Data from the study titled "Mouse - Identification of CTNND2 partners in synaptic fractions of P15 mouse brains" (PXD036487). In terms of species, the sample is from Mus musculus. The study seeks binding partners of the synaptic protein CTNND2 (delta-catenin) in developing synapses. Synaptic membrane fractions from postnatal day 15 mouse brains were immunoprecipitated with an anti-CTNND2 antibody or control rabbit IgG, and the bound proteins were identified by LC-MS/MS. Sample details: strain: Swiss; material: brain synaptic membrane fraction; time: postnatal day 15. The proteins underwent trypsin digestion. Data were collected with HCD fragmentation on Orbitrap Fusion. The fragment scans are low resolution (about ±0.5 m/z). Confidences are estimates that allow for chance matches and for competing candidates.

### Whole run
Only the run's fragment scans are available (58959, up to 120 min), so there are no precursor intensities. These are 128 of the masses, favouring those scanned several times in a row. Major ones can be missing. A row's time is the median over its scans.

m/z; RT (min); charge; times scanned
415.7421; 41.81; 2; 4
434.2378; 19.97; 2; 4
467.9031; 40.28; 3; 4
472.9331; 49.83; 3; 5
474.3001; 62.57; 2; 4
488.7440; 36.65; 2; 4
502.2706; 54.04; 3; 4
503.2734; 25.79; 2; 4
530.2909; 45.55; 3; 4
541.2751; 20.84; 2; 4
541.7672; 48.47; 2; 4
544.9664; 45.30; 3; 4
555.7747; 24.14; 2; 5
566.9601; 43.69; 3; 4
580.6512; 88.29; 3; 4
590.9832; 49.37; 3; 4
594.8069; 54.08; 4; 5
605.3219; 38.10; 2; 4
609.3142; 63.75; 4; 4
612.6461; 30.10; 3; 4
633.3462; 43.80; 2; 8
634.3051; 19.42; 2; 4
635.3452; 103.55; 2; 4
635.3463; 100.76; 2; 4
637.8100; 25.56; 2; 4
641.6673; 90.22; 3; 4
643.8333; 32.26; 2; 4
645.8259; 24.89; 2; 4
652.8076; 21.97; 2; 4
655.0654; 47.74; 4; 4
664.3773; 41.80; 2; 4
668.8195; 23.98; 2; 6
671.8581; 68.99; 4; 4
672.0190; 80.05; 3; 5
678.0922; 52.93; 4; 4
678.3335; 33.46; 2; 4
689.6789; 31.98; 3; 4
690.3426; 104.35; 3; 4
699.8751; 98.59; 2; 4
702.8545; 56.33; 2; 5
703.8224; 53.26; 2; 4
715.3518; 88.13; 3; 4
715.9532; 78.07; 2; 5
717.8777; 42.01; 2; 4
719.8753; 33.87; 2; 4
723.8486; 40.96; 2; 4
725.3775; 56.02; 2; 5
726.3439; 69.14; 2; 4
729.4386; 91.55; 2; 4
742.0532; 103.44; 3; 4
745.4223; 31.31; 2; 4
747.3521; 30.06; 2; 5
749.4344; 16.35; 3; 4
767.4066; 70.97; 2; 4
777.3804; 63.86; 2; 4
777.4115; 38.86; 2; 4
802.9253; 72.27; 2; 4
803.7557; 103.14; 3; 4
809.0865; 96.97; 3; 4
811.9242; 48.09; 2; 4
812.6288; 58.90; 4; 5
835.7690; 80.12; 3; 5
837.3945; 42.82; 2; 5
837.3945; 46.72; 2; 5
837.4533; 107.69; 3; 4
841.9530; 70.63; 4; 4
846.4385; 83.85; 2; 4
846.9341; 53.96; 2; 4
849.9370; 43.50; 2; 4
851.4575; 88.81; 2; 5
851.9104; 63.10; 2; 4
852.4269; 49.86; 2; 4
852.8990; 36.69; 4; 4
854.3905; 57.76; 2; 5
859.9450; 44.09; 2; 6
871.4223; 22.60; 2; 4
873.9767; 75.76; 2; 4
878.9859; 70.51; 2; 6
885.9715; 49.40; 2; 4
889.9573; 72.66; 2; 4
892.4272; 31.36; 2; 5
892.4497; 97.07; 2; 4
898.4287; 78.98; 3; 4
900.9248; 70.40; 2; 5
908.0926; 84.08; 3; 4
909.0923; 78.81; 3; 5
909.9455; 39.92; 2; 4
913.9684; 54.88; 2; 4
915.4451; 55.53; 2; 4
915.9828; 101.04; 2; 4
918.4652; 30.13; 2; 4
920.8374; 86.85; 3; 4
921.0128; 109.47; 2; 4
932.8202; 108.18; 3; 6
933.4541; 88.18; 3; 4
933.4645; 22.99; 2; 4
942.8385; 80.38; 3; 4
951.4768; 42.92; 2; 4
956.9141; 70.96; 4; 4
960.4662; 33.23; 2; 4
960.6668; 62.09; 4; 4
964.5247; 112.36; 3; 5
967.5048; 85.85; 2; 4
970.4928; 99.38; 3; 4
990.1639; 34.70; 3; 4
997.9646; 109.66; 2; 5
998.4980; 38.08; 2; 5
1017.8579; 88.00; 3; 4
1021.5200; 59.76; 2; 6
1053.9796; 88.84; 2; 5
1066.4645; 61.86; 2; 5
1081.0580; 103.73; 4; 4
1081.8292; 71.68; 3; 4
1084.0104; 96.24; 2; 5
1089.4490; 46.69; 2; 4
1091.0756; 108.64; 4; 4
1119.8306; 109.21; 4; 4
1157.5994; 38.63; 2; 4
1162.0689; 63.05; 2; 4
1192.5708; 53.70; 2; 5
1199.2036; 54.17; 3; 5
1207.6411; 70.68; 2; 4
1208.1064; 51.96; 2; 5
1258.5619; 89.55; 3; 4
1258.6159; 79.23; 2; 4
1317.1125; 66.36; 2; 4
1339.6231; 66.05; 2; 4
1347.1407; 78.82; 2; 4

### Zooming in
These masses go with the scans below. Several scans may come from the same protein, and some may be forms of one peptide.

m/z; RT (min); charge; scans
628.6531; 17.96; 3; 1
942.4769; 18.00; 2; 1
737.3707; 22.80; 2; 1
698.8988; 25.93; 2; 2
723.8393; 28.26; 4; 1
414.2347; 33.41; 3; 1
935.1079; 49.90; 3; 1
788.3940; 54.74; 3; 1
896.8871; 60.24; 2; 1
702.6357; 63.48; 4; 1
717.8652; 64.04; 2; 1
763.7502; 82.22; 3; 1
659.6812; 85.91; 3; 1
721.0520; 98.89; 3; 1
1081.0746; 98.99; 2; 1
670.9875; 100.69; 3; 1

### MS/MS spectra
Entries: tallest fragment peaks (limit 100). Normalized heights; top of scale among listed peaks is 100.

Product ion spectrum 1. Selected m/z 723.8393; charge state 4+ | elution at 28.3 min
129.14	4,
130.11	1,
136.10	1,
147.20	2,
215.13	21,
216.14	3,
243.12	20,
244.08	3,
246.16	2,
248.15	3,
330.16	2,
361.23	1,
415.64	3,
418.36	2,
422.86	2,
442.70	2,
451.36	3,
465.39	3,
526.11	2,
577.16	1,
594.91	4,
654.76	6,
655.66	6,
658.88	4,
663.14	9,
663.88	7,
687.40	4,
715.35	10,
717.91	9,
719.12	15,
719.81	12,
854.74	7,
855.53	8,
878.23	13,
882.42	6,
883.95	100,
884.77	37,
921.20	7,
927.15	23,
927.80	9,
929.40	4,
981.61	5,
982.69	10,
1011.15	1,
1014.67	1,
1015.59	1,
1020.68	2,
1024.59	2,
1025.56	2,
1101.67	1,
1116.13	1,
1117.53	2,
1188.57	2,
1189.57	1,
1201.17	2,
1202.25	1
Best candidate: LESSEQRVPCSTSYHSSGLHSSDGITK (0.99)
Fragment annotation:
y1-H2O 129.14
y1 147.20
a2 215.13
b2 243.12
y2 248.15
b3 330.16
b7++ 415.64
y4 418.36
b8++ 465.39
y12++ 594.91
y13++ 663.14
y24+++ 855.53
y25-H2O+++ 878.23
y25+++ 883.95
y26+++ 927.15
b8 929.40
y19++ 982.69
y12 1188.57
y12 13C 1189.57

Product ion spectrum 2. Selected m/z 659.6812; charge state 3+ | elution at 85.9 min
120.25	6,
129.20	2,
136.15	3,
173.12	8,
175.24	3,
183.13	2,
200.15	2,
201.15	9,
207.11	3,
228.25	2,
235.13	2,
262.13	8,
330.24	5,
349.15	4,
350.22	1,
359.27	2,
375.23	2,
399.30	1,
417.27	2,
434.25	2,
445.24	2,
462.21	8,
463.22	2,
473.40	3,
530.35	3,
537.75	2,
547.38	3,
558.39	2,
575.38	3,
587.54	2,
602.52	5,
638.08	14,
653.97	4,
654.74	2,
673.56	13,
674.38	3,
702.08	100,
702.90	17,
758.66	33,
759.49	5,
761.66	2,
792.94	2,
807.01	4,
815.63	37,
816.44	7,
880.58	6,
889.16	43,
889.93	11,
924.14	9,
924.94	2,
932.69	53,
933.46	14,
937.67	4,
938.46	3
Best candidate: ISFNLGAAEEVERLAAMR (0.99)
Fragment annotation:
imm. F 120.25
a2 173.12
y1 175.24
b2-H2O 183.13
b2 201.15
b3-H2O 330.24
b4-NH3 445.24
b4 462.21
b4 13C 463.22
y8++ 473.40
y9++ 537.75
b5 575.38
y10++ 602.52
y11++ 638.08
y12++ 673.56
y13++ 702.08
y14++ 758.66
y15++ 815.63
y16++ 889.16
y17++ 932.69

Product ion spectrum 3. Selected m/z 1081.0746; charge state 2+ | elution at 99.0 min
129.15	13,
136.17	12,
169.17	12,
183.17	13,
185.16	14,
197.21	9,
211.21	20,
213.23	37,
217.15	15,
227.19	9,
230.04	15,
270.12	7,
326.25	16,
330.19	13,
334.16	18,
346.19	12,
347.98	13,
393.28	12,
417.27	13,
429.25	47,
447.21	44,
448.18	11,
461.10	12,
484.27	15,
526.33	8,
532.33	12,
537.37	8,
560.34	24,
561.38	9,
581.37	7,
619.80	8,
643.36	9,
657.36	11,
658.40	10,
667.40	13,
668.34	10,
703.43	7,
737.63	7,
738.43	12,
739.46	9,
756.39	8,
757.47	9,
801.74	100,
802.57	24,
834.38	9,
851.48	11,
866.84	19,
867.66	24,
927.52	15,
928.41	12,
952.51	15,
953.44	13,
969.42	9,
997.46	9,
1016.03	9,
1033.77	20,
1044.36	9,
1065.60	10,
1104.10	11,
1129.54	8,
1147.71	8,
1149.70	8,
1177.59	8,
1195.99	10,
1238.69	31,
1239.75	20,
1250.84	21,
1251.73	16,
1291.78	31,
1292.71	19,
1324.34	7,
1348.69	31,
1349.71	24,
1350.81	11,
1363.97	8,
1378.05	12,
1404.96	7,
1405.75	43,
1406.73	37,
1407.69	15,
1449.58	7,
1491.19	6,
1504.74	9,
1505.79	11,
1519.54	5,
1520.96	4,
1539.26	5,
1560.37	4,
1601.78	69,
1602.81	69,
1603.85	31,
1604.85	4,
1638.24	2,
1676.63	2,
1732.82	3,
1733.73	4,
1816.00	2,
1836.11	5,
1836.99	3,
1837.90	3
Best candidate: VLICMPVGGPELTLASYAAQK (0.99)
Fragment annotation:
y1-H2O 129.15
imm. Y 136.17
a2 185.16
b2 213.23
b3 326.25
y3 346.19
y4 417.27
b4 429.25
a5 532.33
b5 560.34
b5 13C 561.38
b6 657.36
y6 667.40
y14++ 703.43
y7 or b7-H2O 738.43
b7 756.39
y16++ 801.74
y8-NH3 834.38
y8 851.48
y9 952.51
y10 1065.60
y11-NH3 1177.59
y12 1291.78
y13 1348.69
y13 13C 1349.71
y14 1405.75
y14 13C 1406.73
y15 1504.74
y15 13C 1505.79
y16 1601.78
y16 13C 1602.81
y17 1732.82
y17 13C 1733.73
b18 1816.00
y18 1836.11
y18 13C 1836.99

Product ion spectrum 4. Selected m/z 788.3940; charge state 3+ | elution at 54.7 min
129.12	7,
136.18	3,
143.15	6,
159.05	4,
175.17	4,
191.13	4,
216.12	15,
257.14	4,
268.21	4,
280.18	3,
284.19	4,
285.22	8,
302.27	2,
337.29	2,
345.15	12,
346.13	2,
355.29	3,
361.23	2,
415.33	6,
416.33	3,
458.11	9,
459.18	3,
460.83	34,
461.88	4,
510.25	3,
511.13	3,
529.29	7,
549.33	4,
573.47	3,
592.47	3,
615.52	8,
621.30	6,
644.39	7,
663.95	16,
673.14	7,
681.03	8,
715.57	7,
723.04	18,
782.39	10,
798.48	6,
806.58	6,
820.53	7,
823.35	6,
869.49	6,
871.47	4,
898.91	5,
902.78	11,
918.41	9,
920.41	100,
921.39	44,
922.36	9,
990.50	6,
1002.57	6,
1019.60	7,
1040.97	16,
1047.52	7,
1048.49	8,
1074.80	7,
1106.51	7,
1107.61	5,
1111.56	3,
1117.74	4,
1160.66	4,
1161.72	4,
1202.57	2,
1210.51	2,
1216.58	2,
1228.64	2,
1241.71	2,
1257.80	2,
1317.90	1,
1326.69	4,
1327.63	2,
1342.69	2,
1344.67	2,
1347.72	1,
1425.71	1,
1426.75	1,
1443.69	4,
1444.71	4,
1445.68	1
Best candidate: SQELAKEGFGPLSVPSQQSSMR (0.99)
Fragment annotation:
y1 175.17
b2 216.12
b3 345.15
b4 458.11
b4 13C 459.18
y8++ 460.83
y9++ 510.25
b5 529.29
b13-H2O++ 663.95
precursor-H2O+++ 782.39
y7 823.35
b17-H2O++ 869.49
y17++ 918.41
y8 920.41
y8 13C 921.39
b9 990.50
y9-NH3 1002.57
b10 1047.52
y20++ 1074.80
y10 1106.51
y10 13C 1107.61
b12 1257.80
b13-H2O 1326.69
b13 1344.67
b14 1443.69
b14 13C 1444.71

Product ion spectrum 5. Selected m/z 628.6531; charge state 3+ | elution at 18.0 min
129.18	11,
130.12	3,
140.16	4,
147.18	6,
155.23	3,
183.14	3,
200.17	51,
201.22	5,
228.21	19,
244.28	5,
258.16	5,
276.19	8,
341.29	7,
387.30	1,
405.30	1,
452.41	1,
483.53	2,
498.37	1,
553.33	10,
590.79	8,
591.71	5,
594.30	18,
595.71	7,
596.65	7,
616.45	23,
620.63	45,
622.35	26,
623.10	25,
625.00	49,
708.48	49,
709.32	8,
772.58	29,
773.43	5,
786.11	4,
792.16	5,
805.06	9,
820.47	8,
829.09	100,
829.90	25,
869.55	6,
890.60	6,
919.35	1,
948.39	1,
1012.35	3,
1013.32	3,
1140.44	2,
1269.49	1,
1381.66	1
Best candidate: NILKPRNEQEEQEEK (0.99)
Fragment annotation:
y1-H2O 129.18
y1 147.18
a2 200.17
b2 228.21
y2-H2O 258.16
y2 276.19
b3 341.29
y3 405.30
y13+++ 553.33
y14+++ 590.79
y11++ 708.48
y12++ 772.58
b13++ 805.06
y13++ 829.09
b14++ 869.55
y7 919.35

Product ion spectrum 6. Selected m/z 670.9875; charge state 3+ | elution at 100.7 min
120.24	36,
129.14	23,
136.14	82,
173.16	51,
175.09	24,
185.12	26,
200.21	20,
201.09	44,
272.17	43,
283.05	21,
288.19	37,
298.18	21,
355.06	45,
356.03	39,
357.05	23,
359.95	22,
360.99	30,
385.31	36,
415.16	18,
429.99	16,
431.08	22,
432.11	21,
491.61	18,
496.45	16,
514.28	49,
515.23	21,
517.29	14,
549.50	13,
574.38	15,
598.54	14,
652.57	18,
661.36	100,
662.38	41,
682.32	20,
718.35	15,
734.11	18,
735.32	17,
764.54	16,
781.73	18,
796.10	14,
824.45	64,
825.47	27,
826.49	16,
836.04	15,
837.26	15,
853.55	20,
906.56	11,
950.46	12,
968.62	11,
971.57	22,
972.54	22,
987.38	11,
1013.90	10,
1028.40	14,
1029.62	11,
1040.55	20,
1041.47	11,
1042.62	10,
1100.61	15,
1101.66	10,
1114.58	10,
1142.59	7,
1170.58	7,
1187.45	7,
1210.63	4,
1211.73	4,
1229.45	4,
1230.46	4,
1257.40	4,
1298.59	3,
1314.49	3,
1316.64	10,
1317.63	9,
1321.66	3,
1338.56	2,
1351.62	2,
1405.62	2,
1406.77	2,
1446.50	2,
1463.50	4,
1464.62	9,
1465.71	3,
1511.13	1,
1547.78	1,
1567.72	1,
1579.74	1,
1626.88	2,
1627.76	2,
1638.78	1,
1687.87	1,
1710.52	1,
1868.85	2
Best candidate: SLSPYFSEEFYFEIPR (0.99)
Fragment annotation:
imm. F 120.24
imm. Y 136.14
a2 173.16
y1 175.09
b2 201.09
y2 272.17
b3 288.19
y3 385.31
y4 514.28
y4 13C 515.23
y5 661.36
y5 13C 662.38
y6 824.45
y6 13C 825.47
y13-H2O++ 853.55
y7 971.57
b9 1040.55
b9 13C 1041.47
y8 1100.61
y8 13C 1101.66
b10 1187.45
y9 1229.45
y10-H2O 1298.59
y10 1316.64
y10 13C 1317.63

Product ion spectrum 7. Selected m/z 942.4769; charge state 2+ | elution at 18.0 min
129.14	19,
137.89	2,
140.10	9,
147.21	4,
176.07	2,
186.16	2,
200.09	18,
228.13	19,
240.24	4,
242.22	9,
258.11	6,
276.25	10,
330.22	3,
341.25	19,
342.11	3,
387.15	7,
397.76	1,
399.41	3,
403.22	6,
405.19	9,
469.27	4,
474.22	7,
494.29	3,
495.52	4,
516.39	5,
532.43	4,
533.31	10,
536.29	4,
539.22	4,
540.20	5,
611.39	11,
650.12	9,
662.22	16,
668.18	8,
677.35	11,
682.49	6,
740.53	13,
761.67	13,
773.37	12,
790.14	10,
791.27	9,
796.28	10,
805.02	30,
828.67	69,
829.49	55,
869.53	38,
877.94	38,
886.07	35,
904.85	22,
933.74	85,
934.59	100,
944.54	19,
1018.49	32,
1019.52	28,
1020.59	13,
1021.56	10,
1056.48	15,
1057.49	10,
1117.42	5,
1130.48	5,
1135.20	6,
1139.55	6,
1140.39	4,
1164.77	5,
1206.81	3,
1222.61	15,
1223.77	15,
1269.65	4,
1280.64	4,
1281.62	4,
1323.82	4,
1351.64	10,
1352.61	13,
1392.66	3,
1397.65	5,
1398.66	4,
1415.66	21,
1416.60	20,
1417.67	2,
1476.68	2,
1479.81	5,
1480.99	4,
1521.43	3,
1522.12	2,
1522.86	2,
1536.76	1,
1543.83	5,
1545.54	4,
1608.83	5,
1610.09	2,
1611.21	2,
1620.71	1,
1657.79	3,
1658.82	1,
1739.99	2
Same neutral mass as scan 5, in a different charge state and at about the same time. The peaks in common include scan 5's b2, b3, b13++, b14++, y1, y2, y3 and y13++.
Best candidate: NILKPRNEQEEQEEK (0.99)
Fragment annotation:
y1-H2O 129.14
y1 147.21
a2 200.09
b2 228.13
y2-H2O 258.11
y2 276.25
b3 341.25
y3-H2O 387.15
y3 405.19
b4 469.27
y4 533.31
y5 662.22
b12++ 740.53
y6-H2O 773.37
b13++ 805.02
y13++ 828.67
b14++ 869.53
precursor-H2O++ 933.74
b10 1222.61
b11 1351.64
y11-H2O 1397.65
y11 1415.66
y11 13C 1416.60
b12 1479.81
b12 13C 1480.99
y12 1543.83
b13 1608.83

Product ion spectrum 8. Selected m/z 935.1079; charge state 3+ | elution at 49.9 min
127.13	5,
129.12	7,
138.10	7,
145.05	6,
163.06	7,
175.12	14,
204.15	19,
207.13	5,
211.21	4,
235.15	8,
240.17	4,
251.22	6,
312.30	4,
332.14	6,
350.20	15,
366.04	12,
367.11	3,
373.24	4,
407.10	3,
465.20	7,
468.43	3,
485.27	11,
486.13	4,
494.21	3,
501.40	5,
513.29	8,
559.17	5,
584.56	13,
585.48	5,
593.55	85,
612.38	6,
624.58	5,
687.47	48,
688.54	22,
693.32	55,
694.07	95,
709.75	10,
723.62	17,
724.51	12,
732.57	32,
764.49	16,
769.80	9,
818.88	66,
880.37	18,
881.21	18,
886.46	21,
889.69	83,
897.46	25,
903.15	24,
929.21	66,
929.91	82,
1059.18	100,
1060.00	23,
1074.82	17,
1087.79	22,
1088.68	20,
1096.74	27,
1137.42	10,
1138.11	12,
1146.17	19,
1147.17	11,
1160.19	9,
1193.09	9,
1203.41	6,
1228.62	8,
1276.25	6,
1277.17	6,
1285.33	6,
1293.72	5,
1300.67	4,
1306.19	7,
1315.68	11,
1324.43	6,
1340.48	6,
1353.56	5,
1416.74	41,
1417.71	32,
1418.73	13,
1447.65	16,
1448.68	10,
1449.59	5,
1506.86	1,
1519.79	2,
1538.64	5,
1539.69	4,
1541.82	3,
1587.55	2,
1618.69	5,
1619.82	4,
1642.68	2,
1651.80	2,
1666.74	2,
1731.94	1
Best candidate: FSDYVEVADAQDYDRRADKPWTR (0.99)
Fragment annotation:
y1 175.12
a2 207.13
b2 235.15
b3-H2O 332.14
b3 350.20
a4 485.27
b4 513.29
y4 559.17
y14+++ or y9++ 593.55
b5 612.38
y5 687.47
y5 13C 688.54
y11-H2O++ 723.62
y11++ 732.57
y19+++ 764.49
y20+++ 818.88
y22+++ 886.46
y14++ 889.69
precursor-H2O+++ 929.21
b18++ 1059.18
y18-H2O++ 1087.79
y18++ 1096.74
y19++ 1146.17
y21-H2O++ 1276.25
y21++ 1285.33
y10 1300.67
b22-H2O++ 1306.19
b12 1340.48
b14 1618.69
b14 13C 1619.82

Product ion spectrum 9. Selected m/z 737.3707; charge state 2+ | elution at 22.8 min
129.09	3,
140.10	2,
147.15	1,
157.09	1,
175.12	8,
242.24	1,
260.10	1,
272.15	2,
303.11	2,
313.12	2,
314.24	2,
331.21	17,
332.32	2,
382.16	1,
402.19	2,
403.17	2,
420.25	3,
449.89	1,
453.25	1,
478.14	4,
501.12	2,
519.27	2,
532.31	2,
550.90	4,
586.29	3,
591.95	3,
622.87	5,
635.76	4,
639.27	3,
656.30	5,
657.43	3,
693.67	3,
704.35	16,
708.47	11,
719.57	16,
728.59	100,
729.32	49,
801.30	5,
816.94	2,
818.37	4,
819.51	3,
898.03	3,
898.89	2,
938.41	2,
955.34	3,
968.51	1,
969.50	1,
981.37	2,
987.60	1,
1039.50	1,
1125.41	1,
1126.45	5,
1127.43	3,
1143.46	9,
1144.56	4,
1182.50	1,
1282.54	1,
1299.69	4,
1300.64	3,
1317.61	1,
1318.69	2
Best candidate: QYQVHPAFGDRR (0.99)
Fragment annotation:
y1 175.12
y2 331.21
b3 420.25
y8++ 478.14
b4 519.27
y10++ 591.95
b5-NH3 639.27
b5 656.30
y6-NH3 704.35
precursor-H2O++ 728.59
precursor-NH3++ 729.32
y7-NH3 801.30
y7 818.37
y8-NH3 938.41
y8 955.34
b10-NH3 1126.45
b10-NH3 13C 1127.43
b10 1143.46
b10 13C 1144.56
b11 1299.69
b11 13C 1300.64

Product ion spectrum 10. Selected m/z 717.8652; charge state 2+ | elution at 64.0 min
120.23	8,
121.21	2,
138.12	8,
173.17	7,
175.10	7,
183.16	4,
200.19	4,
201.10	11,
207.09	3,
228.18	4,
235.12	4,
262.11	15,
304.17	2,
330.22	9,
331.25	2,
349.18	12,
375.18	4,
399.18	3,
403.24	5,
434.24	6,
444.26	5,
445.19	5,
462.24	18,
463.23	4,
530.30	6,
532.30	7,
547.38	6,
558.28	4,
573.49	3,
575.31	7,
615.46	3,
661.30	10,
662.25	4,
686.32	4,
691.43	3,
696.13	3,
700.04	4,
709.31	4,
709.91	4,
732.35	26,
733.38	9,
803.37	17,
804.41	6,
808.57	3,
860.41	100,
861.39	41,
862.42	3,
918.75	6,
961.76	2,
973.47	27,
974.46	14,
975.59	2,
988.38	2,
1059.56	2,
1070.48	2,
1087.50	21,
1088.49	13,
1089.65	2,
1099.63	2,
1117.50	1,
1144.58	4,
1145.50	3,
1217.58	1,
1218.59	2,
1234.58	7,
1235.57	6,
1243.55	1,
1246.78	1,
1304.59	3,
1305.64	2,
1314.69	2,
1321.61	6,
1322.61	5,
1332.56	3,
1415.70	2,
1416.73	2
Relative to scan 2, this peptide measures about 542.31 Da lighter. Recurring here: that scan's b2, b4, b5 and y1.
Best candidate: ISFNLGAAEEVER (0.99)
Fragment annotation:
a2 173.17
y1 175.10
b2-H2O 183.16
b2 201.10
y2 304.17
b3-H2O 330.22
y3 403.24
a4 434.24
b4-H2O 444.26
b4 462.24
b4 13C 463.23
y4 532.30
a5 547.38
b5-NH3 558.28
b5 575.31
y5 661.30
y5 13C 662.25
b7-NH3 686.32
y6 732.35
y6 13C 733.38
y7 803.37
y7 13C 804.41
y8 860.41
y8 13C 861.39
y9 973.47
y9 13C 974.46
y10-NH3 1070.48
y10 1087.50
y10 13C 1088.49
y11-NH3 1217.58
y11 1234.58
y11 13C 1235.57
b12-NH3 1243.55
y12-NH3 1304.59
y12-NH3 13C 1305.64
y12 1321.61
y12 13C 1322.61

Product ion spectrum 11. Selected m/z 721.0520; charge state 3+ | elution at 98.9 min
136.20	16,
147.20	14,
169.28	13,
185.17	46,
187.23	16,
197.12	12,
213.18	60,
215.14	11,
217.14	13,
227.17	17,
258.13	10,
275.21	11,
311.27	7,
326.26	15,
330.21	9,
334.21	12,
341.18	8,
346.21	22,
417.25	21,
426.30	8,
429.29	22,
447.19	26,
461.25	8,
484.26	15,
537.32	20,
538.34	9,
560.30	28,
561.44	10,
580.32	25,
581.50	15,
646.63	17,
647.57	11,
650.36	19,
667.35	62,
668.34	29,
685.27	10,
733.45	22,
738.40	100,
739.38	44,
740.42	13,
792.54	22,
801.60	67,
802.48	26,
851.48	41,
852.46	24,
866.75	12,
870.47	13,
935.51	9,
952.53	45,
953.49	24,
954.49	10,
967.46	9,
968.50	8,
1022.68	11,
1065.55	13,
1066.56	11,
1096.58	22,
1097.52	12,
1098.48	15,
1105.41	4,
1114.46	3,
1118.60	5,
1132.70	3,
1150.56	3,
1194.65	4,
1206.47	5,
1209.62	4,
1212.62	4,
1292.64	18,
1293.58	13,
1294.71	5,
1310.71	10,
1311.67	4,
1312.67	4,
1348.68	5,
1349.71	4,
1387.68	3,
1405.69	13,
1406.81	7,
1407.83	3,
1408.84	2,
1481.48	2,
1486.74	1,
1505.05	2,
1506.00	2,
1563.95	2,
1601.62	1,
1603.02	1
Same neutral mass as scan 3, at another charge and at about the same time. Recurring here: that scan's y4, y6, y8, y9, y10, y13, y14 and y16++.
Best candidate: VLICMPVGGPELTLASYAAQK (0.99)
Fragment annotation:
imm. Y 136.20
y1 147.20
a2 185.17
b2 213.18
b4++ 215.14
y2-NH3 258.13
y2 275.21
b3 326.26
y6++ 334.21
y3 346.21
y4 417.25
y8++ 426.30
b4 429.29
b10++ 484.26
b5 560.30
b5 13C 561.44
y5 580.32
y12++ 646.63
y6-NH3 650.36
y6 667.35
y6 13C 668.34
y7 738.40
y7 13C 739.38
y16-H2O++ 792.54
y16++ 801.60
y8 851.48
b9 870.47
y9 952.53
y9 13C 953.49
b10 967.46
y20-H2O++ 1022.68
y10 1065.55
y10 13C 1066.56
b11 1096.58
b11 13C 1097.52
y11 1194.65
b12 1209.62
b13-H2O 1292.64
b13-H2O 13C 1293.58
b13 1310.71
b13 13C 1311.67
y13 1348.68
y13 13C 1349.71
y14-H2O 1387.68
y14 1405.69
y14 13C 1406.81

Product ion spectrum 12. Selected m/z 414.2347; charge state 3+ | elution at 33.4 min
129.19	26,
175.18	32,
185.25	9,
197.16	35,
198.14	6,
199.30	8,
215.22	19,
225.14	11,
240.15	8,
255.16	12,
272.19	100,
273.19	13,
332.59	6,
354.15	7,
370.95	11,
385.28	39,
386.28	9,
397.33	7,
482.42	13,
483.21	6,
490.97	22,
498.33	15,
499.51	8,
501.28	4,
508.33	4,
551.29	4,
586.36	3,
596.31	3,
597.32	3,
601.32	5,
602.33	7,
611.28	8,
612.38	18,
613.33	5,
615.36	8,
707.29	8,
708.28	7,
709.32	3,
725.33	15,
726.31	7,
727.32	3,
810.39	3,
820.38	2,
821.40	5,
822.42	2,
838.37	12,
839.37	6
Best candidate: ELEEKNILPR (0.99)
Fragment annotation:
y1 175.18
a2 215.22
b2-H2O 225.14
y2-NH3 255.16
y2 272.19
b3-H2O 354.15
y6++ 370.95
y3 385.28
y3 13C 386.28
y8-H2O++ 490.97
y4 498.33
b4 501.28
b5-H2O 611.28
y5 612.38
y5 13C 613.33
b6-H2O 725.33
b7-H2O 838.37
b7-H2O 13C 839.37

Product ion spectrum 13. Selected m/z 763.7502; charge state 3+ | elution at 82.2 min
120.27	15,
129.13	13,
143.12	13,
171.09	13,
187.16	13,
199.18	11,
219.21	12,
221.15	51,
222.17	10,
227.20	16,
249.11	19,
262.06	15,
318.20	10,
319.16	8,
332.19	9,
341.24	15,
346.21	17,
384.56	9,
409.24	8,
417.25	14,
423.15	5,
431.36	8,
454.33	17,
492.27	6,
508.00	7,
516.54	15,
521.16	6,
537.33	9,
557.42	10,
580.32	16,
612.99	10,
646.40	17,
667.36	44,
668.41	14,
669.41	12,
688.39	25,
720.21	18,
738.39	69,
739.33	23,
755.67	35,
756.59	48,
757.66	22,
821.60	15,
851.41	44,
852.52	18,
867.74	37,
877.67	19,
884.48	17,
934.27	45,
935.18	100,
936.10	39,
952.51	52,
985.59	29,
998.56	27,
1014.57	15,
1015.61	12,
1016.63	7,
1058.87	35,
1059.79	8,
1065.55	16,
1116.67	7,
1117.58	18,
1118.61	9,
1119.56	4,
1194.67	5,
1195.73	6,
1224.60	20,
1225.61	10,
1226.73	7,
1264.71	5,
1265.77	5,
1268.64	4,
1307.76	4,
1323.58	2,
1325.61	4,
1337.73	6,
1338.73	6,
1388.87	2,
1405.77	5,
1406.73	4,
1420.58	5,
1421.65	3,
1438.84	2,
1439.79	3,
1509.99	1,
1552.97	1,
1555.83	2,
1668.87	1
Relative to scan 3, this peptide measures about 128.09 Da heavier. The peaks in common include scan 3's y3, y4, y6, y8, y9, y10 and y14. Moved by the same mass: scan 3's b2 to 341.24 (b3 here), b3 to 454.33 (b4 here), b4 to 557.42 (b5 here), b5 to 688.39 (b6 here), b7 to 884.48 (b8 here).
Best candidate: KVLICMPVGGPELTLASYAAQK (0.99)
Fragment annotation:
y1-H2O 129.13
b3++ 171.09
b3 341.24
y3 346.21
y4 417.25
b4 454.33
b5 557.42
y5 580.32
b12++ 612.99
y12++ 646.40
y6 667.36
y6 13C 668.41
b6 688.39
b14++ 720.21
y7 738.39
y7 13C 739.33
y8 851.41
y8 13C 852.52
b8 884.48
y9 952.51
b10 998.56
y10 1065.55
y11 1194.67
b12 1224.60
b12 13C 1225.61
b13 1337.73
b13 13C 1338.73
y14 1405.77
y14 13C 1406.73
b14 1438.84

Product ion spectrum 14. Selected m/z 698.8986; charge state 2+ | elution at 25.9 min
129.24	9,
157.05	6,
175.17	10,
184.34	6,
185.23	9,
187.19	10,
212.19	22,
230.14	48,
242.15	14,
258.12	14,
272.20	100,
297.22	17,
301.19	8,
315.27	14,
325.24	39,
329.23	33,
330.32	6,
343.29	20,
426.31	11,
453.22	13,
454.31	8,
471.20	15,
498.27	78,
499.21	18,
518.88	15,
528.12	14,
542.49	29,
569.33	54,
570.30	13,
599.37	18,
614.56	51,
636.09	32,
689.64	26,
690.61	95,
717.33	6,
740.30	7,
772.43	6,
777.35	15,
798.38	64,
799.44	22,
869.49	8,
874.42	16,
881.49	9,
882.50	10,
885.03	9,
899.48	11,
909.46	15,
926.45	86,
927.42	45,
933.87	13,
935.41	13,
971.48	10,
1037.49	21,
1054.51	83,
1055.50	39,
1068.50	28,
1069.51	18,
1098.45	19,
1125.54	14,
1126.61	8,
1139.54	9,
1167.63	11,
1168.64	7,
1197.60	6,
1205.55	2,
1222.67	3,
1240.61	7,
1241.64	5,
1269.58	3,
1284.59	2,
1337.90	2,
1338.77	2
Compared with scan 12, the neutral mass is about 156.10 Da heavier. The peaks in common include that scan's y1, y2 and y4.
Best candidate: RELEEKNILPR (0.95)
Fragment annotation:
a1 129.24
y1-H2O 157.05
y1 175.17
a2 258.12
y2 272.20
b5++ 329.23
y4 498.27
y4 13C 499.21
b4 528.12
y6 740.30
y7 869.49
b7-H2O 881.49
b7-NH3 882.50
b7 899.48
b9 1125.54
b9 13C 1126.61
b10-NH3 1205.55
y10 1240.61
y10 13C 1241.64

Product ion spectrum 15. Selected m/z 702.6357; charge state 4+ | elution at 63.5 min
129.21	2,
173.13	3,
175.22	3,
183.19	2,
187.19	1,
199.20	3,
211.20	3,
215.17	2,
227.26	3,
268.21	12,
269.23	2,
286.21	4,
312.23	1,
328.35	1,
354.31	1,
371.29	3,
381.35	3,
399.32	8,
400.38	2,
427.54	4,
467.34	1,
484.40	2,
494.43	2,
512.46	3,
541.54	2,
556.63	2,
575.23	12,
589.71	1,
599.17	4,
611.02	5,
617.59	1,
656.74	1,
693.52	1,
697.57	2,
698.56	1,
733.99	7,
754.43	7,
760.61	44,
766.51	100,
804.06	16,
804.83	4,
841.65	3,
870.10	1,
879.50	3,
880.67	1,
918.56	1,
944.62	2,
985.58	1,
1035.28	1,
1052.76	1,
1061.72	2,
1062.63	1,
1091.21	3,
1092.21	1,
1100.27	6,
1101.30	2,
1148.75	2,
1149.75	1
Best candidate: ATLLLPPTLMAASSEDDIDRRPIRR (0.99)
Fragment annotation:
b2 173.13
y1 175.22
b3-H2O 268.21
b3 286.21
a4 371.29
b4-H2O 381.35
b4 399.32
b4 13C 400.38
y6++ 427.54
b5-H2O 494.43
b5 512.46
y20+++ 766.51
y21+++ 804.06
y22+++ 841.65
y19-H2O++ 1091.21
y19++ 1100.27

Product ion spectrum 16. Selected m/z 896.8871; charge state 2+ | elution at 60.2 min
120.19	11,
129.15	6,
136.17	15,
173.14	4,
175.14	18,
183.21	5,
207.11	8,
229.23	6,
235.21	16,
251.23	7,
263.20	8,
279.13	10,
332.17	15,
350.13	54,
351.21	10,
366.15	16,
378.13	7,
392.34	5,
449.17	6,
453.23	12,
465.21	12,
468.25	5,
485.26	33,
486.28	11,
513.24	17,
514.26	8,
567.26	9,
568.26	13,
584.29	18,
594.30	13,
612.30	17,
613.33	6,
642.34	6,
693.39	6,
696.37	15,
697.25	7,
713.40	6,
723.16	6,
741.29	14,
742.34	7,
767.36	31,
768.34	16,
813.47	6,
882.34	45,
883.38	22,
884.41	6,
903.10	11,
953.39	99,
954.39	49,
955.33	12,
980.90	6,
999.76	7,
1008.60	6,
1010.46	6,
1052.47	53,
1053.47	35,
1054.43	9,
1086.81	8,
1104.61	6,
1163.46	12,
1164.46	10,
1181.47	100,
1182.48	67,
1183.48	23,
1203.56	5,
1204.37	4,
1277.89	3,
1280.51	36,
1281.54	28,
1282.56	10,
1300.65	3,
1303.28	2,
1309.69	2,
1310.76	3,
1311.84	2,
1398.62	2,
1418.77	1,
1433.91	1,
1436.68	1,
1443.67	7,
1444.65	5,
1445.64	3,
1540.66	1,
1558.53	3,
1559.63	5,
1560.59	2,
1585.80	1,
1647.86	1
Against scan 8, the neutral mass is about 1010.54 Da lighter. Shared peaks include that scan's b2, b3, b4, b5 and y1.
Best candidate: FSDYVEVADAQDYDR (0.99)
Fragment annotation:
imm. Y 136.17
y1 175.14
a2 207.11
b2 235.21
b3-H2O 332.17
b3 350.13
b3 13C 351.21
y3 453.23
y8-H2O++ 468.25
a4 485.26
b4 513.24
b4 13C 514.26
y4 568.26
a5 584.29
b5-H2O 594.30
b5 612.30
b5 13C 613.33
y5 696.37
y5 13C 697.25
b6-H2O 723.16
b6 741.29
b6 13C 742.34
y6 767.36
y6 13C 768.34
y7 882.34
y7 13C 883.38
y8 953.39
y8 13C 954.39
y9 1052.47
y9 13C 1053.47
y10-H2O 1163.46
y10 1181.47
y10 13C 1182.48
y11 1280.51
y11 13C 1281.54
y12 1443.67
y12 13C 1444.65
y13-H2O 1540.66
y13 1558.53

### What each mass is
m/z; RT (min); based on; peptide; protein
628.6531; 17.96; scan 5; NILKPRNEQEEQEEK; Phactr1
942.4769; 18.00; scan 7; NILKPRNEQEEQEEK; Phactr1
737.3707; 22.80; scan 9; QYQVHPAFGDRR; Prodh
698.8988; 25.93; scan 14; RELEEKNILPR; Phactr1
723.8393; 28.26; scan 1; LESSEQRVPCSTSYHSSGLHSSDGITK; Phactr1
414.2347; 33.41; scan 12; ELEEKNILPR; Phactr1
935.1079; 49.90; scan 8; FSDYVEVADAQDYDRRADKPWTR; Phactr1
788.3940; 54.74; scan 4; SQELAKEGFGPLSVPSQQSSMR; Rab11fip5
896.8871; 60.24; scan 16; FSDYVEVADAQDYDR; Phactr1
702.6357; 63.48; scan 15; ATLLLPPTLMAASSEDDIDRRPIRR; Phactr1
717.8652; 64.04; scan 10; ISFNLGAAEEVER; Phactr1
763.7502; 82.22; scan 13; KVLICMPVGGPELTLASYAAQK; Phactr1
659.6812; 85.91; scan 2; ISFNLGAAEEVERLAAMR; Phactr1
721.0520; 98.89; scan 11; VLICMPVGGPELTLASYAAQK; Phactr1
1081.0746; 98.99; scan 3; VLICMPVGGPELTLASYAAQK; Phactr1
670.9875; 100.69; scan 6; SLSPYFSEEFYFEIPR; Rasa2

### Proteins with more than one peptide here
- Scans 1, 2, 3, 5, 7, 8, 10, 11, 12, 13, 14, 15 and 16: 11 peptides of Phosphatase and actin regulator 1 (Phactr1, Q2M3X8). These scans cover residues 38-62, 77-94, 244-265, 327-353, 435-445, 479-493 and 522-544 of its 580 residues.